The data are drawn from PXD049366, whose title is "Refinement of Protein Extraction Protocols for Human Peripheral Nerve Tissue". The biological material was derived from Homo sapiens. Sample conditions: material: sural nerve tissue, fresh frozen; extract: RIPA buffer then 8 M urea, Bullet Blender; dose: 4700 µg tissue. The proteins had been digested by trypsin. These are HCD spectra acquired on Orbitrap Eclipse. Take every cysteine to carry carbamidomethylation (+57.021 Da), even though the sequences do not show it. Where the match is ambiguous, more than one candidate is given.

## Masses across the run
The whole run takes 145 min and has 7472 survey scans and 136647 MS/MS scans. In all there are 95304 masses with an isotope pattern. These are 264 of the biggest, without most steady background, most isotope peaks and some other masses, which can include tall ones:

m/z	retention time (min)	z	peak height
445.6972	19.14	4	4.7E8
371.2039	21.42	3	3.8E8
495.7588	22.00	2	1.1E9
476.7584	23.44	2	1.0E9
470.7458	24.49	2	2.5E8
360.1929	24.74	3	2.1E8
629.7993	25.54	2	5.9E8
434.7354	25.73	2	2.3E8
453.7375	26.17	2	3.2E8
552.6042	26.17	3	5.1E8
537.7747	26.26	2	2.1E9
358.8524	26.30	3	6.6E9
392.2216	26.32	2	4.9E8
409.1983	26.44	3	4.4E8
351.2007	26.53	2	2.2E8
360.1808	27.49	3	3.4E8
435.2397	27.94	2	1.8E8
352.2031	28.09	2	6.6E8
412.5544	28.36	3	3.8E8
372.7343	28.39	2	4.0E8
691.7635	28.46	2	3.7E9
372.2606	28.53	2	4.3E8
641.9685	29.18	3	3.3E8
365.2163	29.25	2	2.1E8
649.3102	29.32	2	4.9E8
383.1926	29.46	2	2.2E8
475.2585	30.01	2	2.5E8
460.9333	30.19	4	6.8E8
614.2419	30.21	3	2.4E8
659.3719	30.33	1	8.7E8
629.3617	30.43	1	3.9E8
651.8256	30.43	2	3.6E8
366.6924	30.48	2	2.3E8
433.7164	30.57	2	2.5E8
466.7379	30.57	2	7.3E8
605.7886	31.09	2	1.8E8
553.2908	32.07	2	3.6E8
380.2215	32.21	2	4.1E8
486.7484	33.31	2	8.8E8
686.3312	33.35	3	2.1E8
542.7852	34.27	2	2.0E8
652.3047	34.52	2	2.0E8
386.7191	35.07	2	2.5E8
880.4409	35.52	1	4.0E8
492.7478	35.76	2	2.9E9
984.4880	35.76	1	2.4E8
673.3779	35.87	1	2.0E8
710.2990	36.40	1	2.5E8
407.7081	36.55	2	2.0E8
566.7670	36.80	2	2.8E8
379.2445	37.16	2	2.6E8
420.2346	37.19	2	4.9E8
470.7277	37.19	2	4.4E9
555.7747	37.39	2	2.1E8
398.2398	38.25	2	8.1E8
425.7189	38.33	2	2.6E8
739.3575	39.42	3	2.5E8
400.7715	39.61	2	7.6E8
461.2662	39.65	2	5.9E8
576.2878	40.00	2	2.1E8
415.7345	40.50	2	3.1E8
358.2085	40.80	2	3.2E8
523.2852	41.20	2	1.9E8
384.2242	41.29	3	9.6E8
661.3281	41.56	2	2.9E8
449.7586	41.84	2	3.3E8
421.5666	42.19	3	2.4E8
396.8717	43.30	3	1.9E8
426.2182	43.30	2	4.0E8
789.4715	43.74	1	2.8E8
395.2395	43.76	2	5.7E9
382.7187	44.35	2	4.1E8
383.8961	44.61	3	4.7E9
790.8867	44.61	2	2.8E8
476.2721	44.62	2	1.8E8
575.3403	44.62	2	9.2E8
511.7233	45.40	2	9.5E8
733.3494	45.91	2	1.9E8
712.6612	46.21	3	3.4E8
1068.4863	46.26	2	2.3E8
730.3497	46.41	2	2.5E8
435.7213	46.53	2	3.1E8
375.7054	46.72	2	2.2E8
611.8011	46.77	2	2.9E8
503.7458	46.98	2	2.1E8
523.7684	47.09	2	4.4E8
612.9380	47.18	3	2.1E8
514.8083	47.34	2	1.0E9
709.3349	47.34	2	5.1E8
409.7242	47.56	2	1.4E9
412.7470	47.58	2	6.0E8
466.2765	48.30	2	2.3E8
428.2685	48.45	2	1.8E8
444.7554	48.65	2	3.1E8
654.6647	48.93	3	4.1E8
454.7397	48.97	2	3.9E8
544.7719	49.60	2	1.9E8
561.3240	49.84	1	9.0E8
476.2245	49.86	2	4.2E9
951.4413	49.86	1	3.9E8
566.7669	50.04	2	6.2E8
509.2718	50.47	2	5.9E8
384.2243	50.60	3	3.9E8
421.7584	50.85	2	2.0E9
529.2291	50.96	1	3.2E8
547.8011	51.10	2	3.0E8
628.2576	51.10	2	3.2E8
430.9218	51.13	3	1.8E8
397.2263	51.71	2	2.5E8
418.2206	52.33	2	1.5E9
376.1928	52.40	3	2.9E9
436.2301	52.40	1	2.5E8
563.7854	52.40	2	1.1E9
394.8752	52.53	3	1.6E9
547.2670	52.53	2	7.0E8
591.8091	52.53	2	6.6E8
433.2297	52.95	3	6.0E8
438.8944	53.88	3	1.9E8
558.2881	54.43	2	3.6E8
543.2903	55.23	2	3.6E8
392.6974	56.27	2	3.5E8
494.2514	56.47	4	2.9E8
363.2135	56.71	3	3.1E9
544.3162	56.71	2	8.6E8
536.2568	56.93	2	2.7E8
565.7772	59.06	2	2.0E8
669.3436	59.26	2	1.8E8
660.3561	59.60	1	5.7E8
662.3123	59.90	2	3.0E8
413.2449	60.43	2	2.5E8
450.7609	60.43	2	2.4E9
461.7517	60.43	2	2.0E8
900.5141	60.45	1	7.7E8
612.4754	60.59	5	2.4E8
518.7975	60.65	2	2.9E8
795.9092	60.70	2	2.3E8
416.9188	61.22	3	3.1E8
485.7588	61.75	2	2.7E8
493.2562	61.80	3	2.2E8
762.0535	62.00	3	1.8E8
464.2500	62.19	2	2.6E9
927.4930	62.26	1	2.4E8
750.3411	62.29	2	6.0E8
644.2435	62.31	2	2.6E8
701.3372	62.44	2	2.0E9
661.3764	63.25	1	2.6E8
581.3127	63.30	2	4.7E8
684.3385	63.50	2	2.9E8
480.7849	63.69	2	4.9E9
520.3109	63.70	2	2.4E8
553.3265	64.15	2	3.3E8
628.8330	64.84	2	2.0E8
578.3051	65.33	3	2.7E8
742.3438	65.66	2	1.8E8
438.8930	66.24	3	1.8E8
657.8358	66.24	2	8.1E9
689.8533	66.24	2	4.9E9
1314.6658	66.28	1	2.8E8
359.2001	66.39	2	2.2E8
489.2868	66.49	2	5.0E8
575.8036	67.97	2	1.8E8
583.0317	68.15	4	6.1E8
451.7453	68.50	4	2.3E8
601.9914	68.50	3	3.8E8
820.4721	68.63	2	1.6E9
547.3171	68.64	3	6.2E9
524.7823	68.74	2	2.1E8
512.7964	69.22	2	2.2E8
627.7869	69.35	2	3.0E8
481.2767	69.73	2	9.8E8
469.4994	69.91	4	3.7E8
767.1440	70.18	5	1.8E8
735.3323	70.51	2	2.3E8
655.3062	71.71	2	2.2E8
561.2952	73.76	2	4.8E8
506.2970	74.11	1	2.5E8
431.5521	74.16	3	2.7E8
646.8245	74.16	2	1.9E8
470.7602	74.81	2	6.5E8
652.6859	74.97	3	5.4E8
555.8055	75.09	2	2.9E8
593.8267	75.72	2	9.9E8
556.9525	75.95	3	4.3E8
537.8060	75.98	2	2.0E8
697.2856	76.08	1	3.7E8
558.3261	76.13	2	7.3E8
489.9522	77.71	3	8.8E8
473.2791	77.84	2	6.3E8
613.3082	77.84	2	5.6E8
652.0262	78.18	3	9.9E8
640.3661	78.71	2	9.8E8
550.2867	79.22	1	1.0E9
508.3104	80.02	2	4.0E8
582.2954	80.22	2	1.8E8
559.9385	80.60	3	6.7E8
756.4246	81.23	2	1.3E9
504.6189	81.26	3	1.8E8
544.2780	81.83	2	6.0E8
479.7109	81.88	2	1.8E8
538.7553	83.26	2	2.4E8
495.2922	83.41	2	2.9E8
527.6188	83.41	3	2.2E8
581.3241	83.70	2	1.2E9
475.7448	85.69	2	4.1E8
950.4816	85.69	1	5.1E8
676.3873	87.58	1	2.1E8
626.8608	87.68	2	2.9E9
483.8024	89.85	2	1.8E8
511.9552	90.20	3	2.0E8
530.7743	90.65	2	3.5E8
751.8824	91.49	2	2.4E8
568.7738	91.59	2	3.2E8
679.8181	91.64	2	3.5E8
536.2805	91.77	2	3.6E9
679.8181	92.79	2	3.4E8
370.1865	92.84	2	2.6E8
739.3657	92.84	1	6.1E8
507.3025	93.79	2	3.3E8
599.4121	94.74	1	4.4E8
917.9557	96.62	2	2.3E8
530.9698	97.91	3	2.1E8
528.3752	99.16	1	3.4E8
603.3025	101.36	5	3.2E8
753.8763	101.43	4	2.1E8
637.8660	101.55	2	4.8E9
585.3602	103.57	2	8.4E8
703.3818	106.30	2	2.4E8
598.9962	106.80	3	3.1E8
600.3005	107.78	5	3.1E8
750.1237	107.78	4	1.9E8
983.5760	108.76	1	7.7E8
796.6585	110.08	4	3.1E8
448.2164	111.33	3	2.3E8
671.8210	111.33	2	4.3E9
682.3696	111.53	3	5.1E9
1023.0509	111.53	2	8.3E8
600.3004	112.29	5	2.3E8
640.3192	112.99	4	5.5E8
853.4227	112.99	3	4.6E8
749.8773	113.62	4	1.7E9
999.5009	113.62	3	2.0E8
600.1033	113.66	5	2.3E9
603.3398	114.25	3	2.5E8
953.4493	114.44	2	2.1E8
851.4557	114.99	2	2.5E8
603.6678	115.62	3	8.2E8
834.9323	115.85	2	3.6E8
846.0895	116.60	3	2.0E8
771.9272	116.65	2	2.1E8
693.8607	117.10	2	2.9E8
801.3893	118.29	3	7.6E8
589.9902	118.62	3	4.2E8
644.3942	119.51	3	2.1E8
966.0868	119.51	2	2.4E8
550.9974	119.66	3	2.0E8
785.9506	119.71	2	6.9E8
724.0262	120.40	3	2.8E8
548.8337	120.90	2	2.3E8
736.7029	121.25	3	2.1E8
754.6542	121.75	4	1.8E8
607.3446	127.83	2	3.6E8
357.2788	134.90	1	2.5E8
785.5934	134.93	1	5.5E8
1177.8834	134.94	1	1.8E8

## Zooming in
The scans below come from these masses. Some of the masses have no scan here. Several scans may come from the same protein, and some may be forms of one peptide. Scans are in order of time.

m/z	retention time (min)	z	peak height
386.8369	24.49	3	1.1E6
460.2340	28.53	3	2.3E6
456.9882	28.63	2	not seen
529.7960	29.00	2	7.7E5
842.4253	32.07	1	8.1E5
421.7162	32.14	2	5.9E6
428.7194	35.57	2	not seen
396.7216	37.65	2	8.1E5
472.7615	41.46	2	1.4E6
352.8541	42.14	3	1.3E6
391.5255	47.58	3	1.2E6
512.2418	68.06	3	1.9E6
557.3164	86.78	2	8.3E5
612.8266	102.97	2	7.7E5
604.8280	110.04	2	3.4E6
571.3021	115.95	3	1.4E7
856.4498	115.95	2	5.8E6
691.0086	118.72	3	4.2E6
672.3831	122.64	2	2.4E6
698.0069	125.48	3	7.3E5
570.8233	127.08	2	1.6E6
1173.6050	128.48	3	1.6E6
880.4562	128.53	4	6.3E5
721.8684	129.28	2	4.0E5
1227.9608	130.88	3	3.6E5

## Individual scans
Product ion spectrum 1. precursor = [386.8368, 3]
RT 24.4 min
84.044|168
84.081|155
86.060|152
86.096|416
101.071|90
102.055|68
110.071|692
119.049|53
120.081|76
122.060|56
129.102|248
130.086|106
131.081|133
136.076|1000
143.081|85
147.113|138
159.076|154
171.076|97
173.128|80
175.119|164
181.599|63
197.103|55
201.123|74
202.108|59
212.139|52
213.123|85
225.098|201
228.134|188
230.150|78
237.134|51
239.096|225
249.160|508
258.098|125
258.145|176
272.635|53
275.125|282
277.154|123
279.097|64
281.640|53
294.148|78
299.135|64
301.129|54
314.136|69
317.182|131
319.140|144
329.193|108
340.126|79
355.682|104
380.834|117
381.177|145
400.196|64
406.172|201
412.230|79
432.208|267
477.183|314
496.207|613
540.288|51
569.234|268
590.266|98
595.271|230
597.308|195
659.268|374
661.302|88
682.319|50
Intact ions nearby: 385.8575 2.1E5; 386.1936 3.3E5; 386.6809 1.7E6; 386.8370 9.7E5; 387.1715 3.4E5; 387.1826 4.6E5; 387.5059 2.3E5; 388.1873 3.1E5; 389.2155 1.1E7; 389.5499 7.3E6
Peak labels:
319.14	y2
406.17	y3
569.23	y4
682.32	y5
275.13	b2
477.18	b4
239.10	b4^2
590.27	b5
301.13	y2-H2O
380.83	parent-H2O^3
340.13	HSD internal
86.10	imm L/I
110.07	imm H
136.08	imm Y
Matches:
1. HHSDLYSHY	near certain
From: Amine oxidase [copper-containing] 3 (AOC3, Q16853)

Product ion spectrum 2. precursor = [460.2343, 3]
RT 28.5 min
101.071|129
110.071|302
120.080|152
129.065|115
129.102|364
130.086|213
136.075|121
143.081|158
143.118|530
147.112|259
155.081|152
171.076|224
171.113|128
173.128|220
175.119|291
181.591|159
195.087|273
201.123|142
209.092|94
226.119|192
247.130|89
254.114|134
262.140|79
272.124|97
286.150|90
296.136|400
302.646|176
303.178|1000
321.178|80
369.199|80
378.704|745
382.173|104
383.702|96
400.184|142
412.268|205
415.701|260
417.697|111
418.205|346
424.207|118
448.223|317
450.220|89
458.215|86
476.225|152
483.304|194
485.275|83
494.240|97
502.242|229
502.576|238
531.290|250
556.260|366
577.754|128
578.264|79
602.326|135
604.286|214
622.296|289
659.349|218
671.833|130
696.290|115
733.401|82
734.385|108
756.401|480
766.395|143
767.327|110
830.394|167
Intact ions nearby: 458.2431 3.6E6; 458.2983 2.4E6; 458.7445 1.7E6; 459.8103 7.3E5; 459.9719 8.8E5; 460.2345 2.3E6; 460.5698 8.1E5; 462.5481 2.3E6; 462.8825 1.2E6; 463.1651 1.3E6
Peak labels:
147.11	y1
321.18	y3
450.22	y4
696.29	y6
767.33	y7
412.27	b4
483.30	b5
129.10	y1-H2O
130.09	y1-NH3
101.07	imm Q
Matches:
1. RLAAAQADMESSK selected as M+1	very likely
From: Guanylate kinase (GUK1, Q16774)

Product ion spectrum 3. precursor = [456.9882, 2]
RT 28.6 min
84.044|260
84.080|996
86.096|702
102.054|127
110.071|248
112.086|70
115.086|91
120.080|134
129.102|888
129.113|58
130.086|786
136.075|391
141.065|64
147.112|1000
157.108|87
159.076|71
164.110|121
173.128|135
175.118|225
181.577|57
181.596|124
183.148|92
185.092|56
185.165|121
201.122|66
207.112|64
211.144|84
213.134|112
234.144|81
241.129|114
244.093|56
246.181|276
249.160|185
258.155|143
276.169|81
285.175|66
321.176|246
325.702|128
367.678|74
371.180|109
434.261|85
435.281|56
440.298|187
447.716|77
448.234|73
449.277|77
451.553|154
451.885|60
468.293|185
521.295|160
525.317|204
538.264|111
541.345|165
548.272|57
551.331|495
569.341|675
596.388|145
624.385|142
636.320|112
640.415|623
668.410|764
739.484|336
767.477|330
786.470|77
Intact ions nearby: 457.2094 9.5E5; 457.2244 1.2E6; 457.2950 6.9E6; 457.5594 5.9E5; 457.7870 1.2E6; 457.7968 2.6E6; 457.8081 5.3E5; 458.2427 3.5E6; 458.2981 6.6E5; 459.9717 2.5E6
Peak labels: no assignments
Matches: unidentified

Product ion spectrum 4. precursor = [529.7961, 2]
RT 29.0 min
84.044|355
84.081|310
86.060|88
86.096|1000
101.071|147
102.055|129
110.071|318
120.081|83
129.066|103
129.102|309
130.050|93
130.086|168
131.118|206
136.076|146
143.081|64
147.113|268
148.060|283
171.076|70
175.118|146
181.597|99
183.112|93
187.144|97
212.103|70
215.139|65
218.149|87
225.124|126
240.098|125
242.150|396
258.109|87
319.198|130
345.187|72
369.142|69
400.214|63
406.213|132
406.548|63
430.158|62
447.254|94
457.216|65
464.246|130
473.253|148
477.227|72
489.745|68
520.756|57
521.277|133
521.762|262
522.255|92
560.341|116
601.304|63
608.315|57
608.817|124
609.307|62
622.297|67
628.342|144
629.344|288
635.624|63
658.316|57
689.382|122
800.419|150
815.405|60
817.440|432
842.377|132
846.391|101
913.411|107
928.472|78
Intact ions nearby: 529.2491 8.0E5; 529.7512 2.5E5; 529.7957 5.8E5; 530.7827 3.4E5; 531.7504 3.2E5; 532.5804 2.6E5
Peak labels:
147.11	y1
218.15	y2
319.20	y3
447.25	y4
560.34	y5
689.38	y6
817.44	y7
473.25	y8^2
242.15	b2
129.10	y1-H2O
130.09	y1-NH3
800.42	y7-NH3
928.47	y8-NH3
464.25	y8-H2O^2
225.12	b2-NH3
521.28	parent-NH3^2
84.04	imm E-H2O
84.08	imm K-NH3
86.10	imm L/I
101.07	imm Q
102.06	imm E
Matches:
1. IQQELQTAK	near certain
From: Charged multivesicular body protein 4a (CHMP4A, Q9BY43)

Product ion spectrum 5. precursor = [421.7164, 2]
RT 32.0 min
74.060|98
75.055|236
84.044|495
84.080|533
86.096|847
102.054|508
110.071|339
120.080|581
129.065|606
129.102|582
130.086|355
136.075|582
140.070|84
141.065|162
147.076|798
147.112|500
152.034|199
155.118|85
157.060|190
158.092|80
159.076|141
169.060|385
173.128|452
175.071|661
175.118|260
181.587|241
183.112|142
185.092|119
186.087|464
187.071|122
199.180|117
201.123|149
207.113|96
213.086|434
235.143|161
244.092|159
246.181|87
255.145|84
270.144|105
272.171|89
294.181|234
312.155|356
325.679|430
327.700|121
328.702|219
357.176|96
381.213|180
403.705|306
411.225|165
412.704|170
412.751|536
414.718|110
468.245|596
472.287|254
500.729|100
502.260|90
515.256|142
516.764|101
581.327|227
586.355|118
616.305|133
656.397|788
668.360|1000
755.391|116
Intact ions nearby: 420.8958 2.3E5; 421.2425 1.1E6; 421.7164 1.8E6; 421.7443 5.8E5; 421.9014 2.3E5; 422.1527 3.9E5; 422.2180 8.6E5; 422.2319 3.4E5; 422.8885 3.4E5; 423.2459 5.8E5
Peak labels:
147.11	y1
294.18	y2
381.21	y3
468.25	y4
581.33	y5
668.36	y6
755.39	y7
175.07	b2
129.10	y1-H2O
130.09	y1-NH3
325.68	y6-H2O^2
157.06	b2-H2O
244.09	b3-H2O
357.18	b4-H2O
147.08	a2
84.08	imm K-NH3
86.10	imm L/I
120.08	imm F
Matches:
1. SSSISSFK	near certain
From: Plastin-2 (LCP1, P13796)

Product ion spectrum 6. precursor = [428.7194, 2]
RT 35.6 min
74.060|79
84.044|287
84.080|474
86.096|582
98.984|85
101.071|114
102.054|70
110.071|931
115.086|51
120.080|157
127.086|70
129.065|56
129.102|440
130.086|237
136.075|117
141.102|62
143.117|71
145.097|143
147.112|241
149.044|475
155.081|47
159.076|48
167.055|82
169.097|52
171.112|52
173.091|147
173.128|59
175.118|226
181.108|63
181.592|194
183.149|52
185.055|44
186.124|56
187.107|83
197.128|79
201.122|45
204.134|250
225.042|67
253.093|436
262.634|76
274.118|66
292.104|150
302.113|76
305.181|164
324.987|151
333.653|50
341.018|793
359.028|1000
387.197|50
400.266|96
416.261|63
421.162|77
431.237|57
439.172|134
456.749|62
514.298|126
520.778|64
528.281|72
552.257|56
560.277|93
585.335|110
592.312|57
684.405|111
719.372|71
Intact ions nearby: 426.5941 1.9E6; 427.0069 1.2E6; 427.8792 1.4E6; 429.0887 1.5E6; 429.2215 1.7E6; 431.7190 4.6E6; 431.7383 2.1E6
Peak labels:
147.11	y1
204.13	y2
305.18	y3
719.37	y6
253.09	b2
439.17	b3
552.26	b4
129.10	y1-H2O
130.09	y1-NH3
186.12	y2-H2O
187.11	y2-NH3
201.12	y4-NH3^2
421.16	b3-H2O
74.06	imm T
84.08	imm K-NH3
86.10	imm L/I
110.07	imm H
Matches:
1. HDWITGK	near certain
From: Dihydropteridine reductase (QDPR, P09417)

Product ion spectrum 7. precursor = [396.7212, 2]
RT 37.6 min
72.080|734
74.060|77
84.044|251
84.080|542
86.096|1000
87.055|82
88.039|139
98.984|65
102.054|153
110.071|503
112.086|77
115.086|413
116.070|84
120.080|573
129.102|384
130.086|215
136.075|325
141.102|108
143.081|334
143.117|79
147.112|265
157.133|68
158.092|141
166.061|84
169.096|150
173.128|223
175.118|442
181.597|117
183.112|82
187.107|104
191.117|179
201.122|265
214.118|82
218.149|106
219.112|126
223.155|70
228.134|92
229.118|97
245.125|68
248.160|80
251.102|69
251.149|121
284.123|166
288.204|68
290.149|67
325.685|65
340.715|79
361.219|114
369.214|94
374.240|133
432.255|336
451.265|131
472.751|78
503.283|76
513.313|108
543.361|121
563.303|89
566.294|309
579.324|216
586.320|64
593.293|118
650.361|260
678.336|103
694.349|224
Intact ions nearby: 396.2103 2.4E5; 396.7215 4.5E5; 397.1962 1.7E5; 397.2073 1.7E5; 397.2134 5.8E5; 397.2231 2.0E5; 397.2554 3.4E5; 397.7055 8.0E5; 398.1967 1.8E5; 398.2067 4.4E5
Peak labels:
175.12	y1
361.22	y3
432.26	y4
579.32	y5
650.36	y6
325.69	y6^2
143.08	b2
214.12	b3
158.09	y1-NH3
245.13	y2-NH3
115.09	a2
290.15	AAF internal
72.08	imm V
112.09	imm R-NH3
120.08	imm F
Matches:
1. AAAFAVSR	near certain
From: Trifunctional enzyme subunit beta, mitochondrial (HADHB, P55084)

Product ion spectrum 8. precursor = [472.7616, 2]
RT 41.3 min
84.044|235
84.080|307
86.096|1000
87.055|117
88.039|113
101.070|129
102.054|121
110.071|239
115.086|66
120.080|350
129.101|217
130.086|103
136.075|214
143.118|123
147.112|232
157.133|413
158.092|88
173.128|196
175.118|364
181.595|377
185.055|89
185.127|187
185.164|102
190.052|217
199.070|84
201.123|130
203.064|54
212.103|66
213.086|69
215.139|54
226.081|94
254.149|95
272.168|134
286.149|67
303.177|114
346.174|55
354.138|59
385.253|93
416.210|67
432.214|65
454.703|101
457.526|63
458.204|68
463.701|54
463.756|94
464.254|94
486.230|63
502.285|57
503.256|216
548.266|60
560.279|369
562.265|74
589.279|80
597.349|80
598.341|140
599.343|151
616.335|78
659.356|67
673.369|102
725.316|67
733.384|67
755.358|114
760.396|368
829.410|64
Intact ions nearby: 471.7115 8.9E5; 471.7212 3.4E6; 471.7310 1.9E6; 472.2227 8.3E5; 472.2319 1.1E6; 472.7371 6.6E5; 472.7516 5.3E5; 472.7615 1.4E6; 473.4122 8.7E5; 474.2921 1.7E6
Peak labels:
175.12	y1
303.18	y2
432.21	y3
503.26	y4
560.28	y5
673.37	y6
760.40	y7
185.13	b2
158.09	y1-NH3
286.15	y2-NH3
486.23	y4-NH3
254.15	b3-H2O
157.13	a2
463.76	parent-H2O^2
464.25	parent-NH3^2
84.04	imm E-H2O
86.10	imm L/I
101.07	imm Q
102.05	imm E
Matches:
1. ALSLGAEQR	near certain
From: Pigment epithelium-derived factor (SERPINF1, P36955)

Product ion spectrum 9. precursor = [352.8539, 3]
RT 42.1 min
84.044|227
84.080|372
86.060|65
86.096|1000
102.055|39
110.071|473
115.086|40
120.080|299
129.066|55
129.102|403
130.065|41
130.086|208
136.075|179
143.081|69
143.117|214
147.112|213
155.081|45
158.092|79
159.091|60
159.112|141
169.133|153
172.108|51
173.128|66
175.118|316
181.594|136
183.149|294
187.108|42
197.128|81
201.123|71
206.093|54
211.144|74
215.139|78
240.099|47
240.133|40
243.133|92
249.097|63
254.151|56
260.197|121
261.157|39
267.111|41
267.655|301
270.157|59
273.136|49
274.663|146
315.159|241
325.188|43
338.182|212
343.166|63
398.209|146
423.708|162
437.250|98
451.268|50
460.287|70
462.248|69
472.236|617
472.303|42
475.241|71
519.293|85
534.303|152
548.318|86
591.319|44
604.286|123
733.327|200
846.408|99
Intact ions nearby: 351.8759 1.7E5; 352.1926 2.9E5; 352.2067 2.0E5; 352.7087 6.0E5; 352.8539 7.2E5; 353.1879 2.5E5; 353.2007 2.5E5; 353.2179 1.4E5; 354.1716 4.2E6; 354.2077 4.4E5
Peak labels:
175.12	y1
338.18	y2
475.24	y3
604.29	y4
733.33	y5
846.41	y6
423.71	y6^2
472.24	y7^2
315.16	y7^3
211.14	b2
158.09	y1-NH3
183.15	a2
215.14	LE-CO internal
243.13	LE internal
249.10	EH-H2O internal
267.11	EH internal
84.04	imm E-H2O
86.10	imm L/I
102.06	imm E
110.07	imm H
136.08	imm Y
Matches:
1. LPLEEHYR	near certain
From: EH domain-containing protein 2 (EHD2, Q9NZN4) (or a close relative)

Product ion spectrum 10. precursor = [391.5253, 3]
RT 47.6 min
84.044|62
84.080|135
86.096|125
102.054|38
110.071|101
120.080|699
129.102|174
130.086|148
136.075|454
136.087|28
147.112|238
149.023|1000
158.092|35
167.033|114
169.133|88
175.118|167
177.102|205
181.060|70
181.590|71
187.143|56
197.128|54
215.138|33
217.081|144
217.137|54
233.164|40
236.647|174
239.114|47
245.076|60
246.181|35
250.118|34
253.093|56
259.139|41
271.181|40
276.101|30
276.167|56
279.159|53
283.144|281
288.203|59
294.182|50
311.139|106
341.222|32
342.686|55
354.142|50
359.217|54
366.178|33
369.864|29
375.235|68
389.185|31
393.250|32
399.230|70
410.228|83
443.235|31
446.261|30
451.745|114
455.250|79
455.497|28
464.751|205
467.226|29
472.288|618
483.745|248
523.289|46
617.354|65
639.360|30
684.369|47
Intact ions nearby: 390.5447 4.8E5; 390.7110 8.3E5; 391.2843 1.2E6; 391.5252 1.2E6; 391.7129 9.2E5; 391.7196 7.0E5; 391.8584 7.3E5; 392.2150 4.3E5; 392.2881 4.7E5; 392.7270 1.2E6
Peak labels:
147.11	y1
446.26	y4
684.37	y6
342.69	y6^2
399.23	y7^2
464.75	y8^2
245.08	b2
129.10	y1-H2O
130.09	y1-NH3
217.08	a2
84.04	imm E-H2O
84.08	imm K-NH3
86.10	imm L/I
102.05	imm E
110.07	imm H
Matches:
1. DEMLTHDIAK	likely
From: EH domain-containing protein 2 (EHD2, Q9NZN4), if the peptide is right

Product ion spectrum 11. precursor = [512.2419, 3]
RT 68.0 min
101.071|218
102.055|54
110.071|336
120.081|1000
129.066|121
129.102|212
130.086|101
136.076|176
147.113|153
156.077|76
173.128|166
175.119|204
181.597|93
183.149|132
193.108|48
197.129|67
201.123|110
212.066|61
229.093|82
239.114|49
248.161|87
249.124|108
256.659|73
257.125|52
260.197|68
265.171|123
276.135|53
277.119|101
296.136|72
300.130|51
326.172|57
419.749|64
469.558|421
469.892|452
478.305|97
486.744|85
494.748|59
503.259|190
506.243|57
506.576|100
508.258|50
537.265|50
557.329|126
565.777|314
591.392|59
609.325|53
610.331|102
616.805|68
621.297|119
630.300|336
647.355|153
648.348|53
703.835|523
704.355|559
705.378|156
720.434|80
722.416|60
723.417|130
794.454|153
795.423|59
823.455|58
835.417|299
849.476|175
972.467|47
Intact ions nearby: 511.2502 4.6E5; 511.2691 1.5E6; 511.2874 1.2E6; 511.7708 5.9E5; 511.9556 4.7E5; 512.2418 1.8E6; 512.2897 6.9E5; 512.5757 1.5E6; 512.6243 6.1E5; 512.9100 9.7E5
Peak labels:
175.12	y1
647.36	y5
835.42	y7
972.47	y8
486.74	y8^2
537.27	y9^2
565.78	y10^2
630.30	y11^2
703.84	y12^2
469.56	y12^3
129.07	b2
276.14	b3
621.30	y11-H2O^2
101.07	a2
506.24	parent-H2O^3
506.58	parent-NH3^3
239.11	TH internal
249.12	FE-CO internal
277.12	FE internal
296.14	GTH internal
102.06	imm E
110.07	imm H
120.08	imm F
469.89	y12^3 iso1
Matches:
1. GAFEGTHMGPFVER	near certain
From: EH domain-containing protein 2 (EHD2, Q9NZN4)

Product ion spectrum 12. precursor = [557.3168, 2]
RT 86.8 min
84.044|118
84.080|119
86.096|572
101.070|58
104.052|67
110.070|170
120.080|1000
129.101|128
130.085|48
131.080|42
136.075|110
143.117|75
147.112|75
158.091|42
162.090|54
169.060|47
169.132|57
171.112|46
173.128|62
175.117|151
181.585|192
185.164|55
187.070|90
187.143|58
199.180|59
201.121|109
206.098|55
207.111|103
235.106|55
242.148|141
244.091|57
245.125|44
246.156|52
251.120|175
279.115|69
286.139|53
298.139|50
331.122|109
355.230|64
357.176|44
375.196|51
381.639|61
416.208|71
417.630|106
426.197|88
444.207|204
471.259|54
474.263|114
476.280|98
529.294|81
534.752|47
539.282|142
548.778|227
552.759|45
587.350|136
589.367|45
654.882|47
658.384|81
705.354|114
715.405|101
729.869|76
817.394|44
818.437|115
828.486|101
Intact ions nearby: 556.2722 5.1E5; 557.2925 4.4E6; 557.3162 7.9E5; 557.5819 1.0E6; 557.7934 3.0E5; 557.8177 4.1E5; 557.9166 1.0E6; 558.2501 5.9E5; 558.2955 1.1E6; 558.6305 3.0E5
Peak labels:
175.12	y1
246.16	y2
375.20	y3
474.26	y4
587.35	y5
715.41	y6
828.49	y7
187.07	b2
286.14	b3
158.09	y1-NH3
169.06	b2-H2O
355.23	LQL internal
84.04	imm E-H2O
86.10	imm L/I
101.07	imm Q
Matches:
1. EGVLQLVEAR	near certain
From: ATP-dependent 6-phosphofructokinase, liver type (PFKL, P17858)

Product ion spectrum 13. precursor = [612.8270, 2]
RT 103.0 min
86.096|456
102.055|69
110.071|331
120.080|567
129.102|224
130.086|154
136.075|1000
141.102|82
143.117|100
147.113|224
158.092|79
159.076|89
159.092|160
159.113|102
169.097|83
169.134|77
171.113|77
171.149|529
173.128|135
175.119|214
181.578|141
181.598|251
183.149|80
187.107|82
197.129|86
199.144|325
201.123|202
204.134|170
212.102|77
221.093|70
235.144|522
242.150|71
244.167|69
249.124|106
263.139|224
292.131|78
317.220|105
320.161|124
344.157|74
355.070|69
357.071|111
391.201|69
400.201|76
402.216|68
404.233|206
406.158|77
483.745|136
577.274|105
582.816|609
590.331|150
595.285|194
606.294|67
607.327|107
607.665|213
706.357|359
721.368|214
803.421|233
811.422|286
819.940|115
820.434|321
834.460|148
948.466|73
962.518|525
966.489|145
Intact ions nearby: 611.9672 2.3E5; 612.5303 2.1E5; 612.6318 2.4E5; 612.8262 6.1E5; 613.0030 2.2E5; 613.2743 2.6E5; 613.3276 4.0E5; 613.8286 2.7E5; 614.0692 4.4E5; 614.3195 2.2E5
Peak labels:
147.11	y1
204.13	y2
317.22	y3
590.33	y5
721.37	y6
834.46	y7
962.52	y9
263.14	b2
320.16	b3
391.20	b4
129.10	y1-H2O
130.09	y1-NH3
187.11	y2-NH3
235.14	a2
242.15	GAL internal
292.13	YGA internal
86.10	imm L/I
136.08	imm Y
159.09	imm W
Matches:
1. VYGALMWSLGK	likely
2. VYGALMW[Oxidation]ALGK	long shot

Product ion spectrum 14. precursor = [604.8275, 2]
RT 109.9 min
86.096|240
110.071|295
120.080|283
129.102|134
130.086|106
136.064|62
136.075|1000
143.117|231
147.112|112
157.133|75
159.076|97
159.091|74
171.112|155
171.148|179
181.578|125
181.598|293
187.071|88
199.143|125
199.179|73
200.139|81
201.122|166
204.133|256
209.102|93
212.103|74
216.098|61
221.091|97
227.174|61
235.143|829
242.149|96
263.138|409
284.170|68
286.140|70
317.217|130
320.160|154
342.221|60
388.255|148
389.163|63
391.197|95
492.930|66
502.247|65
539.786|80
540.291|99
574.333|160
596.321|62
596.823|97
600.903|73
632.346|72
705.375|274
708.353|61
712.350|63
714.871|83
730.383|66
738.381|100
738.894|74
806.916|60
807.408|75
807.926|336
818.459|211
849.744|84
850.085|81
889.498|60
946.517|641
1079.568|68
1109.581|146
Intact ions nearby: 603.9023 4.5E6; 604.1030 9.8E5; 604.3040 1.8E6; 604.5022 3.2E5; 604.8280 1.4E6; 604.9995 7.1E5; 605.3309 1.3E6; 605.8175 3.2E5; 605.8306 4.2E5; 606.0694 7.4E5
Peak labels:
147.11	y1
204.13	y2
317.22	y3
388.26	y4
574.33	y5
705.38	y6
818.46	y7
889.50	y8
946.52	y9
1109.58	y10
263.14	b2
320.16	b3
391.20	b4
129.10	y1-H2O
130.09	y1-NH3
235.14	a2
143.12	LG-CO internal
171.11	LG internal
221.09	YG internal
242.15	GAL internal
389.16	MWA internal
502.25	ALMW internal
86.10	imm L/I
136.08	imm Y
159.09	imm W
Matches:
1. VYGALMWALGK	near certain
From: EH domain-containing protein 2 (EHD2, Q9NZN4)

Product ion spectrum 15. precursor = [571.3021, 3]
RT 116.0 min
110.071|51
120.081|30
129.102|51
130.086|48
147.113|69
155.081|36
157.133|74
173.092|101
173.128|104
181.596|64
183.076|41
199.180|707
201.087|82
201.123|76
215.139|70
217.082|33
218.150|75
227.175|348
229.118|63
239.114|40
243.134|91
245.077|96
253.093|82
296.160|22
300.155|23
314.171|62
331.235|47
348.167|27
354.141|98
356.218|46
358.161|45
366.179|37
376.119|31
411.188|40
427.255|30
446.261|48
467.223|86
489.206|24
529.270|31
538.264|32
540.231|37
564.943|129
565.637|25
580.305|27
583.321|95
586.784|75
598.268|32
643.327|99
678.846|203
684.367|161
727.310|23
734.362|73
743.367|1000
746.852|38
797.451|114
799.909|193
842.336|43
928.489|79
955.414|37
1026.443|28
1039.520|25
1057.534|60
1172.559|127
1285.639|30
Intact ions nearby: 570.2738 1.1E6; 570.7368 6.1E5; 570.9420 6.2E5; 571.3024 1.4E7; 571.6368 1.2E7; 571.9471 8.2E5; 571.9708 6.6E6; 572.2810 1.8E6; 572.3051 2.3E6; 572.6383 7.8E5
Peak labels:
147.11	y1
218.15	y2
331.24	y3
446.26	y4
583.32	y5
684.37	y6
797.45	y7
928.49	y8
1057.53	y9
529.27	y9^2
1172.56	y10
586.78	y10^2
1285.64	y11
643.33	y11^2
678.85	y12^2
743.37	y13^2
799.91	y14^2
227.18	b2
356.22	b3
427.26	b4
129.10	y1-H2O
130.09	y1-NH3
201.12	y2-NH3
1039.52	y9-H2O
734.36	y13-H2O^2
199.18	a2
173.09	EA-CO internal
183.08	EA-H2O internal
201.09	EA internal
215.14	LT internal
217.08	DE-CO internal
229.12	LD internal
239.11	TH internal
243.13	LE internal
245.08	DE internal
253.09	HD internal
296.16	LEA-H2O internal
300.16	ALD internal
314.17	LEA internal
354.14	THD internal
358.16	LDE internal
366.18	HDI internal
376.12	DEM internal
467.22	LTHD internal
110.07	imm H
Matches:
1. LLEALDEMLTHDIAK	near certain
From: EH domain-containing protein 2 (EHD2, Q9NZN4)

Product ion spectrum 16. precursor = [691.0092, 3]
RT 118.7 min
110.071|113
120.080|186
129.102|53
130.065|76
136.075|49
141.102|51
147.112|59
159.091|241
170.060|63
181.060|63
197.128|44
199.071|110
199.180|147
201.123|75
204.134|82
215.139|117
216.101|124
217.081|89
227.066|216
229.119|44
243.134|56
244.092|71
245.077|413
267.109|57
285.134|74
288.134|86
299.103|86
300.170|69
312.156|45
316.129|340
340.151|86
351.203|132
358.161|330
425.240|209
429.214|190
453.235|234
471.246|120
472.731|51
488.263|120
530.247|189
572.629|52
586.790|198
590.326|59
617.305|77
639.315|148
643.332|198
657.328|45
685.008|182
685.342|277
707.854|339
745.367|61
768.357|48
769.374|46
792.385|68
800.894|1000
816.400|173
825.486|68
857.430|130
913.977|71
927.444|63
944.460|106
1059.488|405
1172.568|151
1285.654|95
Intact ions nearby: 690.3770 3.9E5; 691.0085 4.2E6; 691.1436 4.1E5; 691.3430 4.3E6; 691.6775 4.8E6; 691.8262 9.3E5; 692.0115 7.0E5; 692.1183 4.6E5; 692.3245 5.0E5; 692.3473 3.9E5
Peak labels:
147.11	y1
204.13	y2
351.20	y3
488.26	y4
617.31	y5
745.37	y6
816.40	y7
944.46	y8
472.73	y8^2
1059.49	y9
530.25	y9^2
1172.57	y10
586.79	y10^2
1285.65	y11
643.33	y11^2
707.85	y12^2
800.89	y13^2
857.43	y14^2
913.98	y15^2
245.08	b2
358.16	b3
471.25	b4
657.33	b5
129.10	y1-H2O
792.39	y13-NH3^2
227.07	b2-H2O
340.15	b3-H2O
453.24	b4-H2O
639.32	b5-H2O
768.36	b6-H2O
217.08	a2
685.01	parent-H2O^3
201.12	DL-CO internal
215.14	EL-CO internal
229.12	DL internal
243.13	EL internal
244.09	N[Deamidated]Q internal
267.11	EH internal
285.13	HF internal
288.13	WE-CO internal
300.17	IW internal
316.13	WE internal
429.21	IWE internal
110.07	imm H
120.08	imm F
159.09	imm W
685.34	parent-H2O^3 iso1
Matches:
1. EDLIWELLN[Deamidated]QAQEHFGK	near certain
From: Serotransferrin (TF, P02787)

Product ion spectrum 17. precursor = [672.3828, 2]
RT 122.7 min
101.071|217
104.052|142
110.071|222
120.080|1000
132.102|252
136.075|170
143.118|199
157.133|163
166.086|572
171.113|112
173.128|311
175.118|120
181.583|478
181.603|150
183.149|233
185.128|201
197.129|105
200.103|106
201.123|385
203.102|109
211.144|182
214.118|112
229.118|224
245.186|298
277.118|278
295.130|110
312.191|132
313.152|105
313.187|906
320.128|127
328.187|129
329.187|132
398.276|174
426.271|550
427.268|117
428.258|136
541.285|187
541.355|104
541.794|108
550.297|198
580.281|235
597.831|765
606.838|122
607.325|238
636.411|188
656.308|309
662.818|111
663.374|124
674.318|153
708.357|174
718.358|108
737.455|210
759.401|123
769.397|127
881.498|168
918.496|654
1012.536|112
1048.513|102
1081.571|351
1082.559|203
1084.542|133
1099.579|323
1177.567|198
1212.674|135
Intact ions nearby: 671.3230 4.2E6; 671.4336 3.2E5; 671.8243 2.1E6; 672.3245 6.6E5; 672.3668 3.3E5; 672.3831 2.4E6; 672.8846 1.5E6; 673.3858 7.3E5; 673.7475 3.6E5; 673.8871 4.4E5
Peak labels:
132.10	y1
245.19	y2
550.30	y5
708.36	y7
918.50	y9
185.13	b2
313.19	b3
426.27	b4
636.41	b6
737.46	b7
881.50	b9
1012.54	b10
1099.58	b11
1212.67	b12
1081.57	b11-H2O
1082.56	b11-NH3
157.13	a2
398.28	a4
663.37	parent-H2O^2
312.19	PLT internal
101.07	imm Q
104.05	imm M
Matches:
1. IAQLPLTGSMSII	near certain
From: Pigment epithelium-derived factor (SERPINF1, P36955)

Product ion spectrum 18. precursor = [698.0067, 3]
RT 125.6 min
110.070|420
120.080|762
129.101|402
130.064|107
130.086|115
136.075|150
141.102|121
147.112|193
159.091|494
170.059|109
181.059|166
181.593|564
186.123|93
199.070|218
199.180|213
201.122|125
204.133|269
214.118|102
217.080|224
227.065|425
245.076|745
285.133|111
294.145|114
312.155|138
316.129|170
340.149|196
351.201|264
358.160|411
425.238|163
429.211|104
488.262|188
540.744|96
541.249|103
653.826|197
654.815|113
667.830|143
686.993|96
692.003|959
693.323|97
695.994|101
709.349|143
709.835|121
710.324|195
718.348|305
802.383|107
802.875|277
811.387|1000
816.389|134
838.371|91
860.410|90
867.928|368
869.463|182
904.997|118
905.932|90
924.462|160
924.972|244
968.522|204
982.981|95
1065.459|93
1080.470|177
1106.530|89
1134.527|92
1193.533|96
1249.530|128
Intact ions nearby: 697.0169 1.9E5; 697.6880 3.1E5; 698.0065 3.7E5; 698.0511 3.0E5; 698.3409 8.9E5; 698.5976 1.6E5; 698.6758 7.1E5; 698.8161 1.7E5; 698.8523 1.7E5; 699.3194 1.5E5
Compared with scan 16, the neutral mass is about 20.99 Da heavier. Recurring here: that scan's b2, b3, y1, y2, y3 and y4. Shifted by that mass, divided by the ion's charge: scan 16's y9 to 1080.47, y9^2 to 540.74, y11^2 to 653.83, y12^2 to 718.35, y13^2 to 811.39.
Peak labels:
147.11	y1
204.13	y2
351.20	y3
488.26	y4
838.37	y7
1080.47	y9
540.74	y9^2
653.83	y11^2
718.35	y12^2
811.39	y13^2
867.93	y14^2
924.46	y15^2
245.08	b2
358.16	b3
129.10	y1-H2O
130.09	y1-NH3
186.12	y2-H2O
709.35	y12-H2O^2
709.84	y12-NH3^2
802.38	y13-H2O^2
802.88	y13-NH3^2
227.07	b2-H2O
340.15	b3-H2O
217.08	a2
692.00	parent-H2O^3
285.13	HF internal
316.13	WE internal
429.21	IWE internal
110.07	imm H
120.08	imm F
159.09	imm W
541.25	y9^2 iso1
Matches:
1. EDLIWELLNQAQEHFGK, carrying a sodium ion in place of a proton (+21.982 Da) at an undetermined site	very likely
From: Serotransferrin (TF, P02787)

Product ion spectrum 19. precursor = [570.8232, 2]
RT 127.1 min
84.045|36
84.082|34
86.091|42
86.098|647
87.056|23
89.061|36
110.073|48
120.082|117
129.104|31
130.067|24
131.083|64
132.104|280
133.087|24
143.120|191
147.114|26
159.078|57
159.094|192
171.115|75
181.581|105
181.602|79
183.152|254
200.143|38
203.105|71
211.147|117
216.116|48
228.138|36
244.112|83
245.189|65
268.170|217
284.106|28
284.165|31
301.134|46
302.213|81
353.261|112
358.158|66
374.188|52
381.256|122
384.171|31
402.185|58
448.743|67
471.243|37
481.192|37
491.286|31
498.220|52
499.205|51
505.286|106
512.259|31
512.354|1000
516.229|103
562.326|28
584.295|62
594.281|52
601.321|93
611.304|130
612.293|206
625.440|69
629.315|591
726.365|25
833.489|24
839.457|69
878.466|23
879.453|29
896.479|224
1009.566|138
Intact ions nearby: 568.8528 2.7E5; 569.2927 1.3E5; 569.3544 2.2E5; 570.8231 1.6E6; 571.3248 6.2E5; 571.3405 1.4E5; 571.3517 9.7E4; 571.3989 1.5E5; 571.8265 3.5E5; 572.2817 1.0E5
Peak labels:
132.10	y1
245.19	y2
302.21	y3
512.35	y5
625.44	y6
159.08	b2
402.19	b4
516.23	b5
629.32	b6
726.37	b7
839.46	b8
896.48	b9
1009.57	b10
384.17	b4-H2O
498.22	b5-H2O
499.21	b5-NH3
611.30	b6-H2O
612.29	b6-NH3
878.47	b9-H2O
879.45	b9-NH3
131.08	a2
374.19	a4
601.32	a6
562.33	parent-NH3^2
143.12	IG-CO internal
171.12	IG internal
183.15	IP-CO internal
200.14	NI-CO internal
211.15	IP internal
216.12	GW-CO internal
228.14	NI internal
244.11	GW internal
268.17	PIG internal
301.13	WN internal
358.16	GWN internal
381.26	IPIG internal
471.24	GWNI internal
86.10	imm L/I
87.06	imm N
159.09	imm W
Matches:
1. SAGWNIPIGLL	near certain
From: Serotransferrin (TF, P02787)

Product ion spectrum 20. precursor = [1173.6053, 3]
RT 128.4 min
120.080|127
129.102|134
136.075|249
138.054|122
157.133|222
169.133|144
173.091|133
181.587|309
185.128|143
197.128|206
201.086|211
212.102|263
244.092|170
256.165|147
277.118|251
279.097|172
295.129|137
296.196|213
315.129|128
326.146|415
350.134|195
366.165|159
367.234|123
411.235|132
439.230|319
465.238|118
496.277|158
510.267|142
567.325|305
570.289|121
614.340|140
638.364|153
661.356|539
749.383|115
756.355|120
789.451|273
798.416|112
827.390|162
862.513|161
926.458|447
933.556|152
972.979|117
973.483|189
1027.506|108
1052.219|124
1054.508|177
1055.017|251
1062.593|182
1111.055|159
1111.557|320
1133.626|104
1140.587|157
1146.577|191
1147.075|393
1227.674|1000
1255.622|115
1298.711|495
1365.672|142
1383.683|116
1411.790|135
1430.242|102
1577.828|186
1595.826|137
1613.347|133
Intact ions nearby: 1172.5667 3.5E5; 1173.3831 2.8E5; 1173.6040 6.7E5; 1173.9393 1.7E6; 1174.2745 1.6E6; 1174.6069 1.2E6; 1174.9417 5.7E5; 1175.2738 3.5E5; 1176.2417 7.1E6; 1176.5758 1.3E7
Peak labels:
295.13	y2
366.17	y3
465.24	y4
661.36	y6
789.45	y7
1227.67	y11
614.34	y11^2
1298.71	y12
1411.79	y13
185.13	b2
256.17	b3
570.29	b6
756.36	b8
827.39	b9
926.46	b10
1027.51	b11
1140.59	b12
1255.62	b13
1383.68	b15
1595.83	b17
277.12	y2-H2O
1365.67	b15-H2O
1577.83	b17-H2O
157.13	a2
169.13	PV-CO internal
173.09	EA-CO internal
197.13	PV internal
201.09	EA internal
212.10	PN internal
244.09	NE internal
279.10	YD internal
296.20	PVV internal
315.13	ANE internal
326.15	PNN internal
350.13	YDA internal
367.23	PVVA internal
439.23	PNNL internal
496.28	PVVAE internal
567.33	PNNLK internal
120.08	imm F
136.08	imm Y
Matches:
1. AIAANEADAVTLDAGLVYDAYLAPNNLKPVVAEF	near certain
From: Serotransferrin (TF, P02787)

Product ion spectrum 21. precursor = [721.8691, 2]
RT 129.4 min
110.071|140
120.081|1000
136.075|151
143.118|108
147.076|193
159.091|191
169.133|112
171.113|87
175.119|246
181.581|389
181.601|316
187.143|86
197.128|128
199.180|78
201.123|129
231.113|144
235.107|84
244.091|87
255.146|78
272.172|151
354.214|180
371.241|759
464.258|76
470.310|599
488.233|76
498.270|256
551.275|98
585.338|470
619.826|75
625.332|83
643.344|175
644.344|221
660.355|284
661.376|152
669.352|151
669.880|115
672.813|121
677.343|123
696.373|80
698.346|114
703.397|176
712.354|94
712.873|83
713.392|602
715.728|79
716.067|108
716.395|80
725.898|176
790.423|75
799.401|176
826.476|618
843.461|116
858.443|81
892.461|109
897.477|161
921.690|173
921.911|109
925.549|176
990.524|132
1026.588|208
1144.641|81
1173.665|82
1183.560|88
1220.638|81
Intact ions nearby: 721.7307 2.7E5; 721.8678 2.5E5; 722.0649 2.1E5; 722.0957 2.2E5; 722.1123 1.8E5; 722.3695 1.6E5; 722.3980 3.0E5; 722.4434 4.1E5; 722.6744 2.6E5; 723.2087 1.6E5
Peak labels:
147.08	y2
464.26	y5
551.28	y6
698.35	y7
799.40	y8
171.11	b2
644.34	b6
892.46	b8
1183.56	b11
143.12	a2
712.87	parent-H2O^2
120.08	imm F
159.09	imm W
Matches:
1. VASSLWTFSFGLGA	very likely
From: Amine oxidase [copper-containing] 3 (AOC3, Q16853)

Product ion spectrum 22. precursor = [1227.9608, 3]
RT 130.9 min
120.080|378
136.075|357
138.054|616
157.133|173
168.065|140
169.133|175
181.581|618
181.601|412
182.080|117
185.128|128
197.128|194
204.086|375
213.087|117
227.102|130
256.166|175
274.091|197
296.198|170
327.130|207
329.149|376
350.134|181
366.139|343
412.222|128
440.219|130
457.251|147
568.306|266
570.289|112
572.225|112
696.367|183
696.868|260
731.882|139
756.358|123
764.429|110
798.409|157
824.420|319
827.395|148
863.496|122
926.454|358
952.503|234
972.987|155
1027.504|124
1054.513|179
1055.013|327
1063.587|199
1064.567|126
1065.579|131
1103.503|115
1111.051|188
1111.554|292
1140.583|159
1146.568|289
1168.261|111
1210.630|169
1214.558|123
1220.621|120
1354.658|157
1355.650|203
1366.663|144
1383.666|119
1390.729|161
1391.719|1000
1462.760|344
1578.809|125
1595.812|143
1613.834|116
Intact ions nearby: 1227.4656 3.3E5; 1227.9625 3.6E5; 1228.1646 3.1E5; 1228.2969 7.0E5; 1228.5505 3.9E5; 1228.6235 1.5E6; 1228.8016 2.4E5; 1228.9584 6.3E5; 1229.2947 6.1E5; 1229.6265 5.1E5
Compared with scan 20, this peptide measures about 163.07 Da heavier. Recurring here: scan 20's b6, b8, b9, b10, b11, b12, b15 and b17. Moved by the same mass: scan 20's y6 to 824.42 (y7 here), y7 to 952.50 (y8 here), y11 to 1390.73 (y12 here).
Peak labels:
182.08	y1
329.15	y2
824.42	y7
952.50	y8
1065.58	y9
1390.73	y12
185.13	b2
256.17	b3
570.29	b6
756.36	b8
827.40	b9
926.45	b10
1027.50	b11
1140.58	b12
1383.67	b15
1595.81	b17
1366.66	b15-NH3
1578.81	b17-NH3
157.13	a2
296.20	PVV internal
350.13	YDA internal
120.08	imm F
136.08	imm Y
Matches:
1. AIAANEADAVTLDAGLVYDAYLAPNNLKPVVAEFY	very likely
From: Serotransferrin (TF, P02787)

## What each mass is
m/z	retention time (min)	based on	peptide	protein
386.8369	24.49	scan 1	HHSDLYSHY	AOC3
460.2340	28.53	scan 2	RLAAAQADMESSK selected as M+1	GUK1
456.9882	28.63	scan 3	unknown	-
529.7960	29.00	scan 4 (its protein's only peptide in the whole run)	IQQELQTAK	CHMP4A (rests on one peptide)
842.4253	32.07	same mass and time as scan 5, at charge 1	SSSISSFK	LCP1
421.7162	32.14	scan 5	SSSISSFK	LCP1
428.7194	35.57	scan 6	HDWITGK	QDPR
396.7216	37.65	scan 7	AAAFAVSR	HADHB
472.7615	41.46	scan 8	ALSLGAEQR	SERPINF1
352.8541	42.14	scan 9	LPLEEHYR	EHD2 (or a close relative)
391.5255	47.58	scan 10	DEMLTHDIAK (uncertain)	EHD2, if the peptide is right
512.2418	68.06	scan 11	GAFEGTHMGPFVER	EHD2
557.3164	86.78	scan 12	EGVLQLVEAR	PFKL
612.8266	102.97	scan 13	VYGALMWSLGK (uncertain)	-
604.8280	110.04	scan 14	VYGALMWALGK	EHD2
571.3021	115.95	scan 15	LLEALDEMLTHDIAK	EHD2
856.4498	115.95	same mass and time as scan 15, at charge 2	LLEALDEMLTHDIAK	EHD2
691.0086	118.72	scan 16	EDLIWELLN[Deamidated]QAQEHFGK	TF
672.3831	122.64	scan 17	IAQLPLTGSMSII	SERPINF1
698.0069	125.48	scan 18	EDLIWELLNQAQEHFGK and a sodium ion in place of a proton (+21.982 Da), position not fixed by the fragments	TF
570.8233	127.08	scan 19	SAGWNIPIGLL	TF
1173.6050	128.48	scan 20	AIAANEADAVTLDAGLVYDAYLAPNNLKPVVAEF	TF
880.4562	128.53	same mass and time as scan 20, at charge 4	AIAANEADAVTLDAGLVYDAYLAPNNLKPVVAEF	TF
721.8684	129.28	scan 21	VASSLWTFSFGLGA	AOC3
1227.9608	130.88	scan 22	AIAANEADAVTLDAGLVYDAYLAPNNLKPVVAEFY	TF

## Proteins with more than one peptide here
- Scans 1 and 21: 2 peptides of Amine oxidase [copper-containing] 3 (AOC3, Q16853). These scans cover residues 330-343 and 443-451 of its 763 residues.
- Scans 8 and 17: 2 peptides of Pigment epithelium-derived factor (SERPINF1, P36955). These scans cover residues 91-99 and 263-275 of its 418 residues.
- Scans 9, 11, 14 and 15: 4 peptides of EH domain-containing protein 2 (EHD2, Q9NZN4). These scans cover residues 34-41, 232-242, 378-392 and 412-425 of its 543 residues. 1 of the peptides could also come from a close relative. Scan 10 may belong here too.
- Scans 16, 18, 19, 20 and 22: 4 peptides of Serotransferrin (TF, P02787). These scans cover residues 70-104, 144-154 and 279-295 of its 698 residues.